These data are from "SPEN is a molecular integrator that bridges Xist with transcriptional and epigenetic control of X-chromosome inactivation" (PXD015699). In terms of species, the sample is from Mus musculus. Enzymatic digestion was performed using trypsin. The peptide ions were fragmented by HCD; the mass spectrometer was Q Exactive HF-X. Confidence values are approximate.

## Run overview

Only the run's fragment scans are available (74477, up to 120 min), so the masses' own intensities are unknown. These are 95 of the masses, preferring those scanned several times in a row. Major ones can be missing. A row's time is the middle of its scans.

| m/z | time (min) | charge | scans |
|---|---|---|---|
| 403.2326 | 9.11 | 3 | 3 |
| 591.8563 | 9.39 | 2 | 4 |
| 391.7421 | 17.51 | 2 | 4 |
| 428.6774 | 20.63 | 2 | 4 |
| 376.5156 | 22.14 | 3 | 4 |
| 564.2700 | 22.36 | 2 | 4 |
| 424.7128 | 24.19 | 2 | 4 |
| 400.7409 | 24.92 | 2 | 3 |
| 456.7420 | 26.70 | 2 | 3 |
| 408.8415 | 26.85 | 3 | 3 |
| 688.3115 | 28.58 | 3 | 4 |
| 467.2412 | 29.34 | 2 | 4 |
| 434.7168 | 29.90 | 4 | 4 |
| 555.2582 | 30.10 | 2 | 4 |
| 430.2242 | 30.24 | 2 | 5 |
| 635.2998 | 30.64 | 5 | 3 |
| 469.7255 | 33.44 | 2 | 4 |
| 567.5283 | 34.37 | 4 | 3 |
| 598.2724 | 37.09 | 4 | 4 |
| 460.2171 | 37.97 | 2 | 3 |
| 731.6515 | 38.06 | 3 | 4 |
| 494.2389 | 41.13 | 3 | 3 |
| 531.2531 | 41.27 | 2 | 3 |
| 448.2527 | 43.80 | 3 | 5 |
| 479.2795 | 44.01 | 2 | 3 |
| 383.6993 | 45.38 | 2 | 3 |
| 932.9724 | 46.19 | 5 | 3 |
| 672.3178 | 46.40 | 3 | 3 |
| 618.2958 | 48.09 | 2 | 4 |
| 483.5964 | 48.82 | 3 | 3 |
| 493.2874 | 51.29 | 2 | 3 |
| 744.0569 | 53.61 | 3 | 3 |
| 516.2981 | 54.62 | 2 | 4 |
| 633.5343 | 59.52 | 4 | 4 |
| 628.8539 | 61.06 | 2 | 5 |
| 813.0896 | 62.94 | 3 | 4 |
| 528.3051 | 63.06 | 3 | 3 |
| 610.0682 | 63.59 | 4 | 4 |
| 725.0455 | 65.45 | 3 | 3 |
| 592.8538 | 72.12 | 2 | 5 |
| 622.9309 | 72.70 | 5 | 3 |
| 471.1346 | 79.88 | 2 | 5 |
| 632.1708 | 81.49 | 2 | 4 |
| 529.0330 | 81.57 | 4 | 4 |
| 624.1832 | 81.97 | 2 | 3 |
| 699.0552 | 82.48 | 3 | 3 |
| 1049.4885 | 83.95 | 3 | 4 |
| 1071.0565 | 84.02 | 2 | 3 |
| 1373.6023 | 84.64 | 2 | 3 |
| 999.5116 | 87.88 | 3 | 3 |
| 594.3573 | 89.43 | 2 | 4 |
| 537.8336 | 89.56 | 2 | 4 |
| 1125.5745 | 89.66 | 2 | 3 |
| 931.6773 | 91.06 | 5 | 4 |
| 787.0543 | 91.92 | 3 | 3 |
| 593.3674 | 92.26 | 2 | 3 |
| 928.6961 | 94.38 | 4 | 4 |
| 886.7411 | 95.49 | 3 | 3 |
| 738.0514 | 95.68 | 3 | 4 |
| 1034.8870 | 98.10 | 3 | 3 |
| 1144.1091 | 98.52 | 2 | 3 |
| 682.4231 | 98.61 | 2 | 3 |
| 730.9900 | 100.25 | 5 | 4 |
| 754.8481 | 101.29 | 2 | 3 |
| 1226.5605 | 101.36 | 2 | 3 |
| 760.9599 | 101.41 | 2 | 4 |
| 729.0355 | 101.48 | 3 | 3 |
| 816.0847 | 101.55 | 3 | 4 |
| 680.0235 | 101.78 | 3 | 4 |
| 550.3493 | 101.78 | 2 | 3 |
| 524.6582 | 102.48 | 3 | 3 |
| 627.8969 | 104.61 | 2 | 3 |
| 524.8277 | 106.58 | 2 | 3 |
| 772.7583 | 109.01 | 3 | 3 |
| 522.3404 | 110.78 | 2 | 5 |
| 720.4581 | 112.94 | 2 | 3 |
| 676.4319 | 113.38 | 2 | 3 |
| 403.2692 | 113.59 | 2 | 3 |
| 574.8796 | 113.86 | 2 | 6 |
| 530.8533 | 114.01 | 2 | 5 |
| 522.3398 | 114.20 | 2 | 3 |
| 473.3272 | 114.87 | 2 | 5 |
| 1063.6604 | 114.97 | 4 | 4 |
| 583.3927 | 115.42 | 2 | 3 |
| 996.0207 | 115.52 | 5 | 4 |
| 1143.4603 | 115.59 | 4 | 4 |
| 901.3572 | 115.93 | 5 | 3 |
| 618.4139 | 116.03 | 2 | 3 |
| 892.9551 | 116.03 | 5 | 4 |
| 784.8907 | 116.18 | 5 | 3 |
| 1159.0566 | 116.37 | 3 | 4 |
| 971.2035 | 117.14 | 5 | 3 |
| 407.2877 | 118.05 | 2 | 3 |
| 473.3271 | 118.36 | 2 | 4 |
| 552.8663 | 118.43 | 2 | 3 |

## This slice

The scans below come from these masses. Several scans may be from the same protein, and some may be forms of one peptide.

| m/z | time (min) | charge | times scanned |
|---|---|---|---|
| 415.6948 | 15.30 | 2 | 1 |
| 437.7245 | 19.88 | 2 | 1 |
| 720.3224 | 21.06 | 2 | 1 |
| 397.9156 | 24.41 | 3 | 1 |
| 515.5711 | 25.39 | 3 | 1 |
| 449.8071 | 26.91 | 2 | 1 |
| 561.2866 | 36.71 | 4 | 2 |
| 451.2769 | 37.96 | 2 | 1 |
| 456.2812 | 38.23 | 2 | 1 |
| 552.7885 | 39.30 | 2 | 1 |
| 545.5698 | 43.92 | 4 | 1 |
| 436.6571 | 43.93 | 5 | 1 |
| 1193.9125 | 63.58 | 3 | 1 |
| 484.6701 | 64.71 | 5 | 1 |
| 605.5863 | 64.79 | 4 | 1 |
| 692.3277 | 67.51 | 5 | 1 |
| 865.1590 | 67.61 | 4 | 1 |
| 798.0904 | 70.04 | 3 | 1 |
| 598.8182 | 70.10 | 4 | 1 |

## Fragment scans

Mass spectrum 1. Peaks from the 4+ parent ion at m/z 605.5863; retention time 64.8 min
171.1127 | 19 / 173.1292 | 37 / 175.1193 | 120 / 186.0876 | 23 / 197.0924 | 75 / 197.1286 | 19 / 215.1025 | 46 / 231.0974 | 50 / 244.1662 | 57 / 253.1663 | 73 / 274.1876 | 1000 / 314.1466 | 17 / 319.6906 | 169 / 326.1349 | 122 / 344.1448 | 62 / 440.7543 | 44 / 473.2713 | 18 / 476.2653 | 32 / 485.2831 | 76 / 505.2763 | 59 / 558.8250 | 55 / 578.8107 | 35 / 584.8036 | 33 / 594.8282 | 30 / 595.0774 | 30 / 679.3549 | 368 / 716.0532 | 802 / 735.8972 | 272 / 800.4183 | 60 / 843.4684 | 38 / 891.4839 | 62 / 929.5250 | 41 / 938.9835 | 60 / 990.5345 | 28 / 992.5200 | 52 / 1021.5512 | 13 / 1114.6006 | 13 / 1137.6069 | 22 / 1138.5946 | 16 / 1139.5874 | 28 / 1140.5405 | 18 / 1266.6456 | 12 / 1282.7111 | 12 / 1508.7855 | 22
Peak labels: y1 +R = 175.1193, y2 +V = 274.1876, y10²⁺ = 558.8250, y15²⁺ = 891.4839, b5²⁺ = 319.6906, b7²⁺ +LE = 440.7543, b8²⁺ +E = 505.2763, b9²⁺ +F = 578.8107, b18³⁺ = 716.0532, b2-NH3 = 253.1663, b8-NH3 = 992.5200, b9-H2O = 1138.5946, b9-NH3 = 1139.5874, b19-NH3²⁺ = 1114.6006, int(DV) = 215.1025
Peptide call: IRPRDLEEFFSTVGKVRDVR - good
Source protein: RNA-binding protein 39 (Rbm39, Q8VH51)

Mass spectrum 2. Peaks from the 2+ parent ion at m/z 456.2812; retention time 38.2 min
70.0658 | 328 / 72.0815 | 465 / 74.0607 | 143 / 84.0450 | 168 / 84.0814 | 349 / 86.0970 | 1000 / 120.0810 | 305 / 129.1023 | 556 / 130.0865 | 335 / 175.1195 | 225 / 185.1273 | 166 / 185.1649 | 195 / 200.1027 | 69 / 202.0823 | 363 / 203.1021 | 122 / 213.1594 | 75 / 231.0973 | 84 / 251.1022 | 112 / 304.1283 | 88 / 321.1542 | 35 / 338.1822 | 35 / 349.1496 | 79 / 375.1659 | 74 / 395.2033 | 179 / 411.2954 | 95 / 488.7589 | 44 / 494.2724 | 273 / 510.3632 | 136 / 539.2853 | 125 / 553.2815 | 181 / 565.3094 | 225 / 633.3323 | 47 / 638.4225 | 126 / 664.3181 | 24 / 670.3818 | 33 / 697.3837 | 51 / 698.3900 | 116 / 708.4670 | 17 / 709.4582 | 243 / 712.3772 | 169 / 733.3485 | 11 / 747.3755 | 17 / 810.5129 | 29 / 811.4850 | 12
Peak labels: y1 +R(+10.01) = 185.1273, y3 +LI = 411.2954, y4 +V = 510.3632, y5 +Q = 638.4225, y6 +A = 709.4582, y7 +T = 810.5129, b2 +TT = 203.1021, a1 = 74.0607, imm V = 72.0815, imm Q-NH3 = 84.0450, imm L/I = 86.0970
Peptide call: TTAQVLIR(+10.01) - firm
Source protein: Aldo-keto reductase family 1 member B1 (Akr1b1, P45376)

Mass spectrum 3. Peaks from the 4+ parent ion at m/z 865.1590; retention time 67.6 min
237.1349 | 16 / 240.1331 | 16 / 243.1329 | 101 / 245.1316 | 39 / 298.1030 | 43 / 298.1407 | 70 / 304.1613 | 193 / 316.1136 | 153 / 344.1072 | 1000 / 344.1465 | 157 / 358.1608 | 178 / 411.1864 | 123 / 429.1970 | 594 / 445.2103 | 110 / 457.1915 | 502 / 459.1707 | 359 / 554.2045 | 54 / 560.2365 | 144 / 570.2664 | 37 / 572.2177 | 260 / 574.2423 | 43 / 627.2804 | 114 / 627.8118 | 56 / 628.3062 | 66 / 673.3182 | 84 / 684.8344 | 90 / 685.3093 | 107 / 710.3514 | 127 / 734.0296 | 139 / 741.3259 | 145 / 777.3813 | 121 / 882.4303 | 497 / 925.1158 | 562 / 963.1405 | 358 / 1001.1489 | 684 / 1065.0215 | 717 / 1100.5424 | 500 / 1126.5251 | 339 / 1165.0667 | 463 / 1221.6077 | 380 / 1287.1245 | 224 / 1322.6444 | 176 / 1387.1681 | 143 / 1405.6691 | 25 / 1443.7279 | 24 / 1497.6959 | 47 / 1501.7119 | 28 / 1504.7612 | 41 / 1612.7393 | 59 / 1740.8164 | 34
Peak labels: y2 +ER = 304.1613, y4 +HE = 570.2664, y5 +G = 627.2804, y6 +N = 741.3259, y10 = 1126.5251, y11²⁺ +K = 627.8118, y12²⁺ +N = 684.8344, y13 +E = 1497.6959, y14 +D = 1612.7393, y15 +K = 1740.8164, y18²⁺ +PYK = 1065.0215, y18³⁺ = 710.3514, y19²⁺ +A = 1100.5424, y19³⁺ = 734.0296, y20²⁺ +E = 1165.0667, y21²⁺ +L = 1221.6077, y22²⁺ +M = 1287.1245, y23²⁺ +A = 1322.6444, y24²⁺ +E = 1387.1681, y24³⁺ = 925.1158, y25²⁺ +I = 1443.7279, y26³⁺ +D = 1001.1489, b3 +(+42.01)-ADD = 344.1072, b4 +I = 457.1915, b5 +D = 572.2177, b6 +I = 685.3093, b5-H2O = 554.2045, a3 = 316.1136, a4 = 429.1970, int(IE) = 243.1329, int(ML) = 245.1316, int(EAP) = 298.1407, int(DDI) = 344.1465, int(DIE) = 358.1608, int(IEAM) = 445.2103, int(DDID) = 459.1707
Peptide call: (+42.01)-ADDIDIEAMLEAPYKKDENKLNSANGHEER - firm
Source protein: RNA-binding protein 39 (Rbm39, Q8VH51)

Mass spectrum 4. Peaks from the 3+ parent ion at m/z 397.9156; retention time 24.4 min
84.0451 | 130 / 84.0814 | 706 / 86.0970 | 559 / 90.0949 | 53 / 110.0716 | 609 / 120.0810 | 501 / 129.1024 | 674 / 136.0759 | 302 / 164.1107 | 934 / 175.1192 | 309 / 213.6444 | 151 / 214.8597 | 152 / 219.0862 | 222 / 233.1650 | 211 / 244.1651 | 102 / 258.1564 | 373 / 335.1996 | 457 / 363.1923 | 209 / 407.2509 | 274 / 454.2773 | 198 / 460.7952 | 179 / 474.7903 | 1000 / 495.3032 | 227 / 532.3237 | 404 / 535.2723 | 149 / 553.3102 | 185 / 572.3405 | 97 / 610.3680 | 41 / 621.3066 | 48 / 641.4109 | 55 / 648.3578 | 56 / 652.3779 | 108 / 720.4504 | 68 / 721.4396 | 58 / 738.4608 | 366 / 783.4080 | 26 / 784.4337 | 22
Peak labels: none made
Peptide call: none found

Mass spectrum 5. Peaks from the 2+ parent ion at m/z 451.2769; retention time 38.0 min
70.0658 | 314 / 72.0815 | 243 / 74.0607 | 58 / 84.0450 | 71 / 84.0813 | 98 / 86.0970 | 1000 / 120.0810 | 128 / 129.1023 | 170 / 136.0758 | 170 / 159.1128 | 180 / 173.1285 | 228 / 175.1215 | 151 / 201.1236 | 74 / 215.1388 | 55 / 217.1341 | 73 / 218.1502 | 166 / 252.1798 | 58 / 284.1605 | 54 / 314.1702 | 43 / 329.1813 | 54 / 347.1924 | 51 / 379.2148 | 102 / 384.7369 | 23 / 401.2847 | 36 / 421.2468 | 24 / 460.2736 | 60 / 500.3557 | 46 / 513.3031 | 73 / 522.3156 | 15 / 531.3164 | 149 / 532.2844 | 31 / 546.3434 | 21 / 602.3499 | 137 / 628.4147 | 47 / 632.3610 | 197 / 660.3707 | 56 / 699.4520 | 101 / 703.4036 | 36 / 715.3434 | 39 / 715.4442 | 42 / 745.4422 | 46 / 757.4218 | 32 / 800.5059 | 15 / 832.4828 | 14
Against scan 2, the neutral mass is about 10.01 Da lighter. Shifted by that mass: scan 2's y1 to 175.1215, y3 to 401.2847, y4 to 500.3557, y5 to 628.4147, y6 to 699.4520.
Peak labels: y1 +R = 175.1215, y3 +LI = 401.2847, y4 +V = 500.3557, y5 +Q = 628.4147, y6 +A = 699.4520, y7 +T = 800.5059, a1 = 74.0607, imm V = 72.0815, imm Q-NH3 = 84.0450, imm L/I = 86.0970
Peptide call: TTAQVLIR - firm
Source protein: Aldo-keto reductase family 1 member B1 (Akr1b1, P45376)

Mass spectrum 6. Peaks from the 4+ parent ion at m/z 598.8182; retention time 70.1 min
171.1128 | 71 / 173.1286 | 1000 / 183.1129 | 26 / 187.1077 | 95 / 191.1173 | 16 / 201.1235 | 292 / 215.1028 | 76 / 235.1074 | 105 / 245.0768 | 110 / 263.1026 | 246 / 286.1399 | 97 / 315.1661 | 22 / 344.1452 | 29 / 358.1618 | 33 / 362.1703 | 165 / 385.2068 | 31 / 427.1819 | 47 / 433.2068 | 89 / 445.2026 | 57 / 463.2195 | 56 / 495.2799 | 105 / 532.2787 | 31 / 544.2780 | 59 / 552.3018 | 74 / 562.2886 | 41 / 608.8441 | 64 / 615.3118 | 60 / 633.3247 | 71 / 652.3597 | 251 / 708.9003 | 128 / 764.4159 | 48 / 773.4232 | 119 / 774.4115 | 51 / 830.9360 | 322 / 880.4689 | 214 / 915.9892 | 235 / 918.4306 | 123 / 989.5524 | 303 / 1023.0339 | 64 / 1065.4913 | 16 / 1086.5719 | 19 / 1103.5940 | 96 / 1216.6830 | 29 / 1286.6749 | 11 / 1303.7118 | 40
Peak labels: y8 = 989.5524, y8²⁺ = 495.2799, y9 +N = 1103.5940, y9²⁺ = 552.3018, y10 +L = 1216.6830, y10²⁺ = 608.8441, y11 +S = 1303.7118, y11²⁺ = 652.3597, y12²⁺ +L = 708.9003, y13²⁺ +E = 773.4232, y14²⁺ +D = 830.9360, y15²⁺ +V = 880.4689, y16²⁺ +A = 915.9892, y18²⁺ +DV = 1023.0339, b2 +TV = 201.1235, b4 +FD = 463.2195, b5 +V = 562.2886, b6 +A = 633.3247, y9-NH3 = 1086.5719, y11-NH3 = 1286.6749, b2-H2O = 183.1129, b5-H2O = 544.2780, b6-H2O = 615.3118, a2 = 173.1286, int(VA) = 171.1128, int(DV-CO) = 187.1077, int(DV) = 215.1028, int(FD-CO) = 235.1074, int(DE) = 245.0768, int(FD) = 263.1026, int(DVA) = 286.1399, int(SLN) = 315.1661, int(VDE) = 344.1452, int(DEL) = 358.1618, int(VFD) = 362.1703, int(DVAV) = 385.2068, int(FDVA) = 433.2068
Peptide call: TVFDVAVDELSLNPGKQRFEK - firm
Source protein: Hexokinase-2 (Hk2, O08528)

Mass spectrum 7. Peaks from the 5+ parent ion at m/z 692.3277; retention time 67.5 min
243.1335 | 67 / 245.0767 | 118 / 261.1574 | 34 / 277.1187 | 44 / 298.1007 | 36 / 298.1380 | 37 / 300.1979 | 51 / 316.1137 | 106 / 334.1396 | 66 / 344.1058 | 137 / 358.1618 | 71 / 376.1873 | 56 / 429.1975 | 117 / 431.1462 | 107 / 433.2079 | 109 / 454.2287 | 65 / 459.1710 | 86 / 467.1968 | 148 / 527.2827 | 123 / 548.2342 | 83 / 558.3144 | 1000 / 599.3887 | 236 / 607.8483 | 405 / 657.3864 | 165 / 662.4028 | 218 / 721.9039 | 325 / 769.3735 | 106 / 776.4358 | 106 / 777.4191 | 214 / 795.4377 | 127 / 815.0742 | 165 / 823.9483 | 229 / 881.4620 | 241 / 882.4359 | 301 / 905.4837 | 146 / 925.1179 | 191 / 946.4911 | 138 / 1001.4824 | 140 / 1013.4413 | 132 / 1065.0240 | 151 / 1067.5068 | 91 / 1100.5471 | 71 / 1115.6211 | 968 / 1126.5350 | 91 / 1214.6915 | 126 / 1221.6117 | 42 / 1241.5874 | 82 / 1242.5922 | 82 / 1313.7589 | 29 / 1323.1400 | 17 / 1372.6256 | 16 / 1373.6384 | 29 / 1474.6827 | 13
The same neutral mass as scan 3, in a different charge state and at about the same time. Shared peaks include scan 3's b3, y10, y18²⁺, y19²⁺, y21²⁺ and y24³⁺.
Peak labels: y3 +EER = 433.2079, y9 = 1013.4413, y10 +L = 1126.5350, y10³⁺ = 376.1873, y18²⁺ = 1065.0240, y19²⁺ +A = 1100.5471, y21²⁺ +LE = 1221.6117, y24³⁺ +EAM = 925.1179, b3 +(+42.01)-ADD = 344.1058, y4-NH3²⁺ = 277.1187, a3 = 316.1137
Peptide call: (+42.01)-ADDIDIEAMLEAPYKKDENKLNSANGHEER - good
Source protein: RNA-binding protein 39 (Rbm39, Q8VH51)

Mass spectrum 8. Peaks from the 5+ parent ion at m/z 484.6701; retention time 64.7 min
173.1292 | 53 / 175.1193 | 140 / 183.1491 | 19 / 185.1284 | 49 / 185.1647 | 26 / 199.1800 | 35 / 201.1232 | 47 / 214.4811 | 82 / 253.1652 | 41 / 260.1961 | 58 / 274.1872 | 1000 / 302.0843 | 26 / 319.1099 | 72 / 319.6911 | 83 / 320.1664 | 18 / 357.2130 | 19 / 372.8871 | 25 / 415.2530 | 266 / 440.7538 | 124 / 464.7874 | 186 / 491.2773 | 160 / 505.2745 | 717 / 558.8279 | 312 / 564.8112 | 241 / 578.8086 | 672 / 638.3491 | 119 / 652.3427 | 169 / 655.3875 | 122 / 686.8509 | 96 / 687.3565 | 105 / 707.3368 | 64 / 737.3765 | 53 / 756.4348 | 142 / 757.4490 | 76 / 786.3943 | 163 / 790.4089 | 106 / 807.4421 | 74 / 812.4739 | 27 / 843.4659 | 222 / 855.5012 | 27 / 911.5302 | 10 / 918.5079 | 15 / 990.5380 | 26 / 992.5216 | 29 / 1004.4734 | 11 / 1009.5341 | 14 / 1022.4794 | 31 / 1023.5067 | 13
The same neutral mass as scan 1, in a different charge state and at about the same time. Shared peaks include scan 1's b5²⁺, b7²⁺, b8²⁺, b9²⁺, y1, y2 and y10²⁺.
Peak labels: y1 +R = 175.1193, y2 +V = 274.1872, y7²⁺ = 415.2530, y8²⁺ +V = 464.7874, y10²⁺ +ST = 558.8279, y10³⁺ = 372.8871, b5²⁺ = 319.6911, b7²⁺ +LE = 440.7538, b8 +E = 1009.5341, b8²⁺ = 505.2745, b9²⁺ +F = 578.8086, b10²⁺ +F = 652.3427, y7-NH3 = 812.4739, b2-NH3 = 253.1652, b8-NH3 = 992.5216, b11-H2O²⁺ = 686.8509, b12-H2O²⁺ = 737.3765, int(TV-CO) = 173.1292, int(TV) = 201.1232, b11-H2O²⁺ isotope = 687.3565
Peptide call: IRPRDLEEFFSTVGKVRDVR - good
Source protein: RNA-binding protein 39 (Rbm39, Q8VH51)

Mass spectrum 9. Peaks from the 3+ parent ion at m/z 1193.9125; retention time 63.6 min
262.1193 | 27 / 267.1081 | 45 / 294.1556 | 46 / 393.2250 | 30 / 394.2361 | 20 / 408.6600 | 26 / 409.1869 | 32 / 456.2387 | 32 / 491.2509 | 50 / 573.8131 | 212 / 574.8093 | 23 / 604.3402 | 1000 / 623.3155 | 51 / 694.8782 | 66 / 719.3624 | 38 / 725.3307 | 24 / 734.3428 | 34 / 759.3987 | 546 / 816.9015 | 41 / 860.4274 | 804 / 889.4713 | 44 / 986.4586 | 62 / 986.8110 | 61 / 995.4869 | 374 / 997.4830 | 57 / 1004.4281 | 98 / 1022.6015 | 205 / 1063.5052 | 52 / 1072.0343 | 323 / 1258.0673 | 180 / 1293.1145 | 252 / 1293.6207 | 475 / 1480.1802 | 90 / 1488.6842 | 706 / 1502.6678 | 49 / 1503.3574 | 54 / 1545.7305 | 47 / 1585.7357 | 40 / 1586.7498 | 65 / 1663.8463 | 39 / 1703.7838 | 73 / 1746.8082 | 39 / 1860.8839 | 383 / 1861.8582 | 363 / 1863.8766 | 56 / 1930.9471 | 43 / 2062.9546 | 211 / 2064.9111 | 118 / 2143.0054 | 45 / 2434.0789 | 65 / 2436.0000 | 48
Peak labels: y5 = 491.2509, y6 +L = 604.3402, y7 +D = 719.3624, y9 +GI = 889.4713, y11²⁺ +RT = 573.8131, y13²⁺ +LE = 694.8782, y14²⁺ +E = 759.3987, y15²⁺ +D = 816.9015, y16²⁺ +S = 860.4274, y25²⁺ = 1293.1145, b3 +VGH = 294.1556, b4 +V = 393.2250, b6 +TE = 623.3155, b9 +RTD = 995.4869, b18 = 1860.8839, b20 +SD = 2062.9546, b23 +ELE = 2434.0789, b28²⁺ = 1488.6842, y18-NH3 = 1930.9471, y30-NH3²⁺ = 1585.7357, y32-NH3²⁺ = 1703.7838, b13-H2O = 1293.6207, b15-H2O²⁺ = 734.3428, b28-NH3²⁺ = 1480.1802
Peptide call: VGHVTERTDASSASSFLDSDELERTGIDLGTTGR - good
Source protein: RNA-binding protein 39 (Rbm39, Q8VH51)

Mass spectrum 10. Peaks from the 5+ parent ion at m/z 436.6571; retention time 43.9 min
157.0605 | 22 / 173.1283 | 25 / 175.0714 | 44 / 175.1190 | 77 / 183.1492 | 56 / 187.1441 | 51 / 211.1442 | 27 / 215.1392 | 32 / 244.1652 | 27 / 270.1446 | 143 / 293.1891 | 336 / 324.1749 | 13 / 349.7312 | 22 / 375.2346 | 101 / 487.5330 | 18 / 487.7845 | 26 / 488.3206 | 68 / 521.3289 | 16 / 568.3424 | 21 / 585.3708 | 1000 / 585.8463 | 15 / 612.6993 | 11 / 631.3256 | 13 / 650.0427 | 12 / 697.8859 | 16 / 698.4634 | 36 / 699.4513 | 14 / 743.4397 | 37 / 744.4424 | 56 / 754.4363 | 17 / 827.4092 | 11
Peak labels: y1 +R = 175.1190, y8²⁺ = 521.3289, y9²⁺ +E = 585.8463, y11²⁺ +SH = 697.8859, y12²⁺ +L = 754.4363, y15³⁺ +SLK = 612.6993, b2 +TL = 215.1392, a2 = 187.1441
Peptide call: TLESLKLSHEQLLEVKRR - good
Source protein: Hexokinase-2 (Hk2, O08528)

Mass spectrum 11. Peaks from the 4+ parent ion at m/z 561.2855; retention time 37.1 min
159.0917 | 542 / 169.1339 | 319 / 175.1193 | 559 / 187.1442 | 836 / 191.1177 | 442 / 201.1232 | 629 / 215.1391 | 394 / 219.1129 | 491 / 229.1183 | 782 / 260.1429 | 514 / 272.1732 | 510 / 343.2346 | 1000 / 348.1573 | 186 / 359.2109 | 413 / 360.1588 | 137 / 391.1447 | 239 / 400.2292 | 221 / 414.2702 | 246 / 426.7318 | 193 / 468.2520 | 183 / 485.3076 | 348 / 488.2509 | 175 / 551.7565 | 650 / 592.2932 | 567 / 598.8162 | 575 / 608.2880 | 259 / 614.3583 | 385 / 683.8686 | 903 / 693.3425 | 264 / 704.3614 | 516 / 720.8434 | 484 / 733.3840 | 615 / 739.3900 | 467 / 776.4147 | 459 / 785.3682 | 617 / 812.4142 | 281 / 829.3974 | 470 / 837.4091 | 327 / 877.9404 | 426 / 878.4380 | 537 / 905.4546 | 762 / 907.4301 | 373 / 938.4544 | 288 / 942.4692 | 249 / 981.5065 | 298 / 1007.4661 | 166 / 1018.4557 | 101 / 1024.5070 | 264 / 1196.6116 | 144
Peak labels: y3 +PVK = 343.2346, y4 +A = 414.2702, y5 +A = 485.3076, y6 +E = 614.3583, y8²⁺ +TH = 426.7318, y9 +E = 981.5065, y11 +SK = 1196.6116, y11²⁺ = 598.8162, y13²⁺ +GL = 683.8686, y15²⁺ +EQ = 812.4142, y16²⁺ +M = 877.9404, y17²⁺ +E = 942.4692, y19³⁺ +KV = 704.3614, b2 +MK = 260.1429, b3 +V = 359.2109, b4 +E = 488.2509, y14-NH3²⁺ = 739.3900, int(VEM) = 360.1588, y16²⁺ isotope = 878.4380
Peptide call: MKVEMEQGLSKETHEAAPVK - firm
Source protein: Hexokinase-2 (Hk2, O08528)

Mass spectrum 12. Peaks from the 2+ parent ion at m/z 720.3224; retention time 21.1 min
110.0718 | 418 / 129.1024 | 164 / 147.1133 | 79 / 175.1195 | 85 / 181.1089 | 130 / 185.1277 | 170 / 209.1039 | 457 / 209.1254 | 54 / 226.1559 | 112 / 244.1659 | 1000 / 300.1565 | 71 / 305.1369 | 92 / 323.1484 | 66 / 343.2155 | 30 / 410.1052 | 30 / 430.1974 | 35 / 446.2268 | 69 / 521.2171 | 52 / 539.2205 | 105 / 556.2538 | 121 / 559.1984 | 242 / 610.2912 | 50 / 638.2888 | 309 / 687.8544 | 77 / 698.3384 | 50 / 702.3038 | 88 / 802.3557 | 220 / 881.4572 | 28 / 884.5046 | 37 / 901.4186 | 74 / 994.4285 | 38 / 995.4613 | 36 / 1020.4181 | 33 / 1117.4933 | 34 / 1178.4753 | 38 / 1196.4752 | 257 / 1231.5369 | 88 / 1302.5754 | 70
Peak labels: y1 +K = 147.1133, y2 +P = 244.1659, y4 +SD = 446.2268, y8 = 802.3557, y9 +V = 901.4186, y11 +SE = 1117.4933, y12 +N = 1231.5369, y13 +A = 1302.5754, b2 +HA = 209.1039, b3 +N = 323.1484, b5 +SE = 539.2205, b6 +V = 638.2888, b10 = 994.4285, b12 +SD = 1196.4752, y1-H2O = 129.1024, y2-H2O = 226.1559, b3-H2O = 305.1369, b5-H2O = 521.2171, b12-H2O = 1178.4753, a2 = 181.1089, a6 = 610.2912, int(PSGDSD) = 559.1984, imm H = 110.0718
Peptide call: HANSEVPSGDSDPK - firm
Source protein: Zinc finger protein 217 (Zfp217, Q3U0X6)

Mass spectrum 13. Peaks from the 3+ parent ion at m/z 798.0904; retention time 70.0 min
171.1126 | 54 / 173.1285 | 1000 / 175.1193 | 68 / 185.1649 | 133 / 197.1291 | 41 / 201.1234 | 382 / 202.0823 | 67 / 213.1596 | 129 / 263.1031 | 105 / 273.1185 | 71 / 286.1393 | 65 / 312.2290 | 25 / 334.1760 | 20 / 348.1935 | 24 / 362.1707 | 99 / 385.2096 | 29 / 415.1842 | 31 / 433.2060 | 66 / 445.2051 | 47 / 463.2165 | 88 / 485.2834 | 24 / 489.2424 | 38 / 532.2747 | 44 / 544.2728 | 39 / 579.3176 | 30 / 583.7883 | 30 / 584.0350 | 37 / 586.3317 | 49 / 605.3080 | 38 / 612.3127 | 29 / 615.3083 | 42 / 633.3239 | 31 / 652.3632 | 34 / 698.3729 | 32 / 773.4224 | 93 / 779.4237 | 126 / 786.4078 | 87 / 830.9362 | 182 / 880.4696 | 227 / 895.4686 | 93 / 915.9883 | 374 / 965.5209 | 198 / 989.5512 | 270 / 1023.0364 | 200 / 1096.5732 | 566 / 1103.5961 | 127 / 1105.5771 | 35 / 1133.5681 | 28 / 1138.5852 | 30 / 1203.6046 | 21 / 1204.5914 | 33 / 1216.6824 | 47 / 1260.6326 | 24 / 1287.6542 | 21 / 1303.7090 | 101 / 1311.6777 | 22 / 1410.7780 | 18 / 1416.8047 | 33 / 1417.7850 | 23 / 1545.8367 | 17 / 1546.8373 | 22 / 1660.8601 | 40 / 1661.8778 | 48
The same neutral mass as scan 6, in a different charge state and at about the same time. Shared peaks include scan 6's y10, y11, y11²⁺, y13²⁺, y14²⁺, y15²⁺, y16²⁺ and y18²⁺.
Peak labels: y8 = 989.5512, y9 +N = 1103.5961, y10 +L = 1216.6824, y11 +S = 1303.7090, y11²⁺ = 652.3632, y12 +L = 1416.8047, y13 +E = 1545.8367, y13²⁺ = 773.4224, y14 +D = 1660.8601, y14²⁺ = 830.9362, y15²⁺ +V = 880.4696, y16²⁺ +A = 915.9883, y17²⁺ +V = 965.5209, y18²⁺ +D = 1023.0364, y19²⁺ +F = 1096.5732, b2 +TV = 201.1234, b3 +F = 348.1935, b4 +D = 463.2165, b6 +VA = 633.3239, b4-H2O = 445.2051, b5-H2O = 544.2728, b6-H2O = 615.3083, a2 = 173.1285, int(VA) = 171.1126, int(FD) = 263.1031, int(DVA) = 286.1393, int(VFD) = 362.1707, int(DVAV) = 385.2096, int(AVDE) = 415.1842, int(FDVA) = 433.2060, y13 isotope = 1546.8373
Peptide call: TVFDVAVDELSLNPGKQRFEK - firm
Source protein: Hexokinase-2 (Hk2, O08528)

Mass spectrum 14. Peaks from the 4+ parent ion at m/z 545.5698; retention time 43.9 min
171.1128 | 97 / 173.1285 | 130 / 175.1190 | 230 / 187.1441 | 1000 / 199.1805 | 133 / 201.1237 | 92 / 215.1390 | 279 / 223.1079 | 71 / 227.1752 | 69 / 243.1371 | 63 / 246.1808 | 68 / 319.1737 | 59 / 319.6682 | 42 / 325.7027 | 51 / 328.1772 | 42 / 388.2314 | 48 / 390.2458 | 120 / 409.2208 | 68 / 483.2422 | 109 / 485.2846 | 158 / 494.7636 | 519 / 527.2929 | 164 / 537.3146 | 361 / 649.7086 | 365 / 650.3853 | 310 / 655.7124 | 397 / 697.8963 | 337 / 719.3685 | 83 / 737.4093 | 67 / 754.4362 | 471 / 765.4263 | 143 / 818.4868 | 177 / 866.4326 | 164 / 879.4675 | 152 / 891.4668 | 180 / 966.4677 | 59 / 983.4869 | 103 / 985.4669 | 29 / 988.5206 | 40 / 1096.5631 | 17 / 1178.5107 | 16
The same neutral mass as scan 10, in a different charge state and at about the same time. The peaks in common include that scan's b2, y1, y11²⁺ and y12²⁺.
Peak labels: y1 +R = 175.1190, y11²⁺ = 697.8963, y12²⁺ +L = 754.4362, y13²⁺ +K = 818.4868, y16³⁺ +ESL = 655.7124, b2 +TL = 215.1390, a2 = 187.1441, int(SL-CO) = 173.1285, int(LL-CO) = 199.1805, int(SL) = 201.1237, int(LL) = 227.1752
Peptide call: TLESLKLSHEQLLEVKRR - good
Source protein: Hexokinase-2 (Hk2, O08528)

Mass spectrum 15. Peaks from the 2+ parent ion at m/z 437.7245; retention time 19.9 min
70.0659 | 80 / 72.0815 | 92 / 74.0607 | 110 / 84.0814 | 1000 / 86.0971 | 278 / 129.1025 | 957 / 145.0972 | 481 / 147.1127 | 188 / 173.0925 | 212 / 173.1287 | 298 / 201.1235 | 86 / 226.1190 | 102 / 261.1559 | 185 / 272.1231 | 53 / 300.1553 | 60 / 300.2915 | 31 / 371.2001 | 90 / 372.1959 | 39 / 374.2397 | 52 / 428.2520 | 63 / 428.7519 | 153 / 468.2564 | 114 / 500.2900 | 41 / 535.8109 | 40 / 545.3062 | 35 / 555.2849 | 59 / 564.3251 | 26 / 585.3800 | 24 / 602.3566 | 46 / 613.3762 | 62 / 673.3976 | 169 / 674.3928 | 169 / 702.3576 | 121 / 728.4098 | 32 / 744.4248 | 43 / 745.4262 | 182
Peak labels: y1 +K = 147.1127, y3 +HS = 371.2001, y4 +P = 468.2564, y5 +S = 555.2849, y6 +F = 702.3576, b2 +TA = 173.0925, y1-H2O = 129.1025, y4-NH3²⁺ = 226.1190, a1 = 74.0607, a2 = 145.0972, imm P = 70.0659, imm K-NH3 = 84.0814
Peptide call: TAFSPHSK - firm
Source protein: Zinc finger protein 217 (Zfp217, Q3U0X6)

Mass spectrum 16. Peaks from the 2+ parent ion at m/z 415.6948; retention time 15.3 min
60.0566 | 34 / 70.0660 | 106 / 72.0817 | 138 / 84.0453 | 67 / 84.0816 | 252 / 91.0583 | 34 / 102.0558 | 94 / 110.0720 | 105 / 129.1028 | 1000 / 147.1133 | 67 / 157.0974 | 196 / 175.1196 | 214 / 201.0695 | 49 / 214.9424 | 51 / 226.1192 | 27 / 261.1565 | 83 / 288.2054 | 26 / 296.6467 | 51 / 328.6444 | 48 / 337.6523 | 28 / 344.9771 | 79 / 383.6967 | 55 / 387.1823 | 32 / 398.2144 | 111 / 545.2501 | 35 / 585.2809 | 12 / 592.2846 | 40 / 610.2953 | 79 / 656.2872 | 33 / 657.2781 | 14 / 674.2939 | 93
Peak labels: y1 +K = 147.1133, y2 +N = 261.1565, y3 +H = 398.2144, y4 +M(+15.99) = 545.2501, y5 +E = 674.2939, y5²⁺ = 337.6523, y6²⁺ +V = 387.1823, b2 +GV = 157.0974, y5-CH4SO = 610.2953, y5-H2O = 656.2872, y5-H2O²⁺ = 328.6444, a2 = 129.1028, prec-CH4SO²⁺ = 383.6967, imm V = 72.0817, imm E-H2O = 84.0453, imm K-NH3 = 84.0816, imm E = 102.0558, imm H = 110.0720
Peptide call: GVEM(+15.99)HNK - firm
Source protein: Hexokinase-2 (Hk2, O08528)

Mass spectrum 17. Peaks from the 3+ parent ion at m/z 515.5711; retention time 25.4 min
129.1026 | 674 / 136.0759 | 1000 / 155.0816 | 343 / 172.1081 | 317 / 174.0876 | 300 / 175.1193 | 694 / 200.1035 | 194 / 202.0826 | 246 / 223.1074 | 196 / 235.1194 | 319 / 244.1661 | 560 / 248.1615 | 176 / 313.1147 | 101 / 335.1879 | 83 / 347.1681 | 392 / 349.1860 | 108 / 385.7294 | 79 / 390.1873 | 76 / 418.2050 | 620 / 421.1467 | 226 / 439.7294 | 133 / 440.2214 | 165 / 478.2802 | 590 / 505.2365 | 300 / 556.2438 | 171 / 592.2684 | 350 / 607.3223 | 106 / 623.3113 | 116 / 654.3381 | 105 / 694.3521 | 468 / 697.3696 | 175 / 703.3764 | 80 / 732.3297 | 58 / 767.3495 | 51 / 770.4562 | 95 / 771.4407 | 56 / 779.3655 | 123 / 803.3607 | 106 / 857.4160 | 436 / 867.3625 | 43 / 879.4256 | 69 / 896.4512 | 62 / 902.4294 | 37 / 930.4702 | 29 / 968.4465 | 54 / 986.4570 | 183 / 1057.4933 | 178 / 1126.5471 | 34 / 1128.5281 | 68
Peak labels: y2 +PK = 244.1661, y4 +PH = 478.2802, y5 +E = 607.3223, y6 +S = 694.3521, y7 +Y = 857.4160, y8 +E = 986.4570, y9 +A = 1057.4933, y10 +A = 1128.5281, b2 +NS = 202.0826, y1-H2O = 129.1026, y8-H2O = 968.4465, a2 = 174.0876, imm Y = 136.0759
Peptide call: NSGSAAAEYSEPHPK - firm
Source protein: Zinc finger protein 217 (Zfp217, Q3U0X6)

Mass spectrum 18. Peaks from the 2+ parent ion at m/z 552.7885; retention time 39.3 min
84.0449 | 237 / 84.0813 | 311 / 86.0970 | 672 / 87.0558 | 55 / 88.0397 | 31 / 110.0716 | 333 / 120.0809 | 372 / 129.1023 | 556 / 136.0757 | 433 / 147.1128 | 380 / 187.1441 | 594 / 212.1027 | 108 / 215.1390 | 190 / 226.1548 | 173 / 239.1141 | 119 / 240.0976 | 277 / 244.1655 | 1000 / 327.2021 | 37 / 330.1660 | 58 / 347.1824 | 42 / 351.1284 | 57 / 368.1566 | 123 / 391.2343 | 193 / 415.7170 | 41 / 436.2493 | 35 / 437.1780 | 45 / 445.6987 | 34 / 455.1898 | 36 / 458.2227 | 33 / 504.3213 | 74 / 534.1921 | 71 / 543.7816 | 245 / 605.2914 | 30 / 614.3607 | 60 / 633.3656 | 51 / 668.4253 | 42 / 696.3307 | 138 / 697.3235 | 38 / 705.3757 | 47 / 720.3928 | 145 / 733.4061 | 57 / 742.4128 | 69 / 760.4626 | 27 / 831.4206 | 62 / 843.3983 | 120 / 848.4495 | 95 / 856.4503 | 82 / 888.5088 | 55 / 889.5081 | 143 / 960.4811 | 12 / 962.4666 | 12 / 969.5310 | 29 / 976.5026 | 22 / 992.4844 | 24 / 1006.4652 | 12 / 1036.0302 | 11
Peak labels: y1 +K = 147.1128, y2 +P = 244.1655, y3 +F = 391.2343, y4 +L = 504.3213, y5 +E = 633.3656, y6 +S = 720.3928, y7 +Q = 848.4495, y8 +Q = 976.5026, y1-H2O = 129.1023, y2-H2O = 226.1548, y7-NH3 = 831.4206, b2-H2O = 239.1141, b2-NH3 = 240.0976, b3-NH3 = 368.1566, b4-NH3 = 455.1898, b6-H2O = 696.3307, b7-H2O = 843.3983, prec-H2O²⁺ = 543.7816, int(SEL) = 330.1660, int(QSEL) = 458.2227, imm E-H2O = 84.0449, imm K-NH3 = 84.0813, imm L/I = 86.0970, imm F = 120.0809
Peptide call: QQQSELFPK - firm
Source protein: Zinc finger protein 217 (Zfp217, Q3U0X6)

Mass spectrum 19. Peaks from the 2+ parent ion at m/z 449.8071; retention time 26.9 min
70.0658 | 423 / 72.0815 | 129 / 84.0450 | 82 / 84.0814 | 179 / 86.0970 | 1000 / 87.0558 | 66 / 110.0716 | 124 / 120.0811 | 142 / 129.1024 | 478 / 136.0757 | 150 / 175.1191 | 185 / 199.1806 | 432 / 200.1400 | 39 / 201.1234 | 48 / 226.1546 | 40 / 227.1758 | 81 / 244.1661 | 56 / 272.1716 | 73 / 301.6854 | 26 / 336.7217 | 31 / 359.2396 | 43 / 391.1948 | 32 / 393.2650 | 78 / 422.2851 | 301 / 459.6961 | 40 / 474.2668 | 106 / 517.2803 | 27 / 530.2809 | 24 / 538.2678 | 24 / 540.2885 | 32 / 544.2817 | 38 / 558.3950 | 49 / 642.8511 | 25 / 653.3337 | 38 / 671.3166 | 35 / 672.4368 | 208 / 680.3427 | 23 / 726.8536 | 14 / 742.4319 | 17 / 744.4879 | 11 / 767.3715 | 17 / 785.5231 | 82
Peak labels: y4 = 422.2851, y5 +K(+8.01) = 558.3950, y6 +N = 672.4368, y6²⁺ = 336.7217, y7 +L = 785.5231, y7²⁺ = 393.2650, b2 +IL = 227.1758, b7 = 744.4879, a2 = 199.1806, imm P = 70.0658, imm L/I = 86.0970, imm N = 87.0558
Peptide call: ILNK(+8.01)PGLK(+8.01) - fair; alternatively LLNK(+8.01)PGLK(+8.01) - speculative
Source protein: Aldo-keto reductase family 1 member B1 (Akr1b1, P45376) (or a close relative)

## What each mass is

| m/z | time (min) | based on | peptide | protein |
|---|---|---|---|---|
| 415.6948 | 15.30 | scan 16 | GVEM(+15.99)HNK | Hk2 |
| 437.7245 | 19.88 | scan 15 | TAFSPHSK | Zfp217 |
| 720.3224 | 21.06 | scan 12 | HANSEVPSGDSDPK | Zfp217 |
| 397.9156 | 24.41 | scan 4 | no label | - |
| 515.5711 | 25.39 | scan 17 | NSGSAAAEYSEPHPK | Zfp217 |
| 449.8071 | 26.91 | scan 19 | ILNK(+8.01)PGLK(+8.01) (I or L uncertain) | Akr1b1 (or a close relative) |
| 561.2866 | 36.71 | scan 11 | MKVEMEQGLSKETHEAAPVK | Hk2 |
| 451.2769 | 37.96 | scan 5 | TTAQVLIR | Akr1b1 |
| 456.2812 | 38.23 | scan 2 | TTAQVLIR(+10.01) | Akr1b1 |
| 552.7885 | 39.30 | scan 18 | QQQSELFPK | Zfp217 |
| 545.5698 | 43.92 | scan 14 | TLESLKLSHEQLLEVKRR | Hk2 |
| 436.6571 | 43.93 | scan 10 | TLESLKLSHEQLLEVKRR | Hk2 |
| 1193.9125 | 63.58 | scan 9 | VGHVTERTDASSASSFLDSDELERTGIDLGTTGR | Rbm39 |
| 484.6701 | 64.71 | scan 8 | IRPRDLEEFFSTVGKVRDVR | Rbm39 |
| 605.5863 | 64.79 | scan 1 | IRPRDLEEFFSTVGKVRDVR | Rbm39 |
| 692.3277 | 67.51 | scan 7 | (+42.01)-ADDIDIEAMLEAPYKKDENKLNSANGHEER | Rbm39 |
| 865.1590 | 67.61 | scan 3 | (+42.01)-ADDIDIEAMLEAPYKKDENKLNSANGHEER | Rbm39 |
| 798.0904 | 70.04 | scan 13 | TVFDVAVDELSLNPGKQRFEK | Hk2 |
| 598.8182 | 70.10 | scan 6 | TVFDVAVDELSLNPGKQRFEK | Hk2 |

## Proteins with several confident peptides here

- Scans 1, 3, 7, 8 and 9: 3 peptides of RNA-binding protein 39 (Rbm39, Q8VH51). These scans cover residues 2-31, 164-183 and 323-356 of its 530 residues.
- Scans 2, 5 and 19: 2 peptides of Aldo-keto reductase family 1 member B1 (Akr1b1, P45376). These scans cover residues 170-177 and 244-251 of its 316 residues. 1 of the peptides could also come from a close relative.
- Scans 6, 10, 11, 13, 14 and 16: 4 peptides of Hexokinase-2 (Hk2, O08528). These scans cover residues 473-510, 552-558 and 723-743 of its 917 residues.
- Scans 12, 15, 17 and 18: 4 peptides of Zinc finger protein 217 (Zfp217, Q3U0X6). These scans cover residues 361-374, 772-779, 829-837 and 897-911 of its 1041 residues.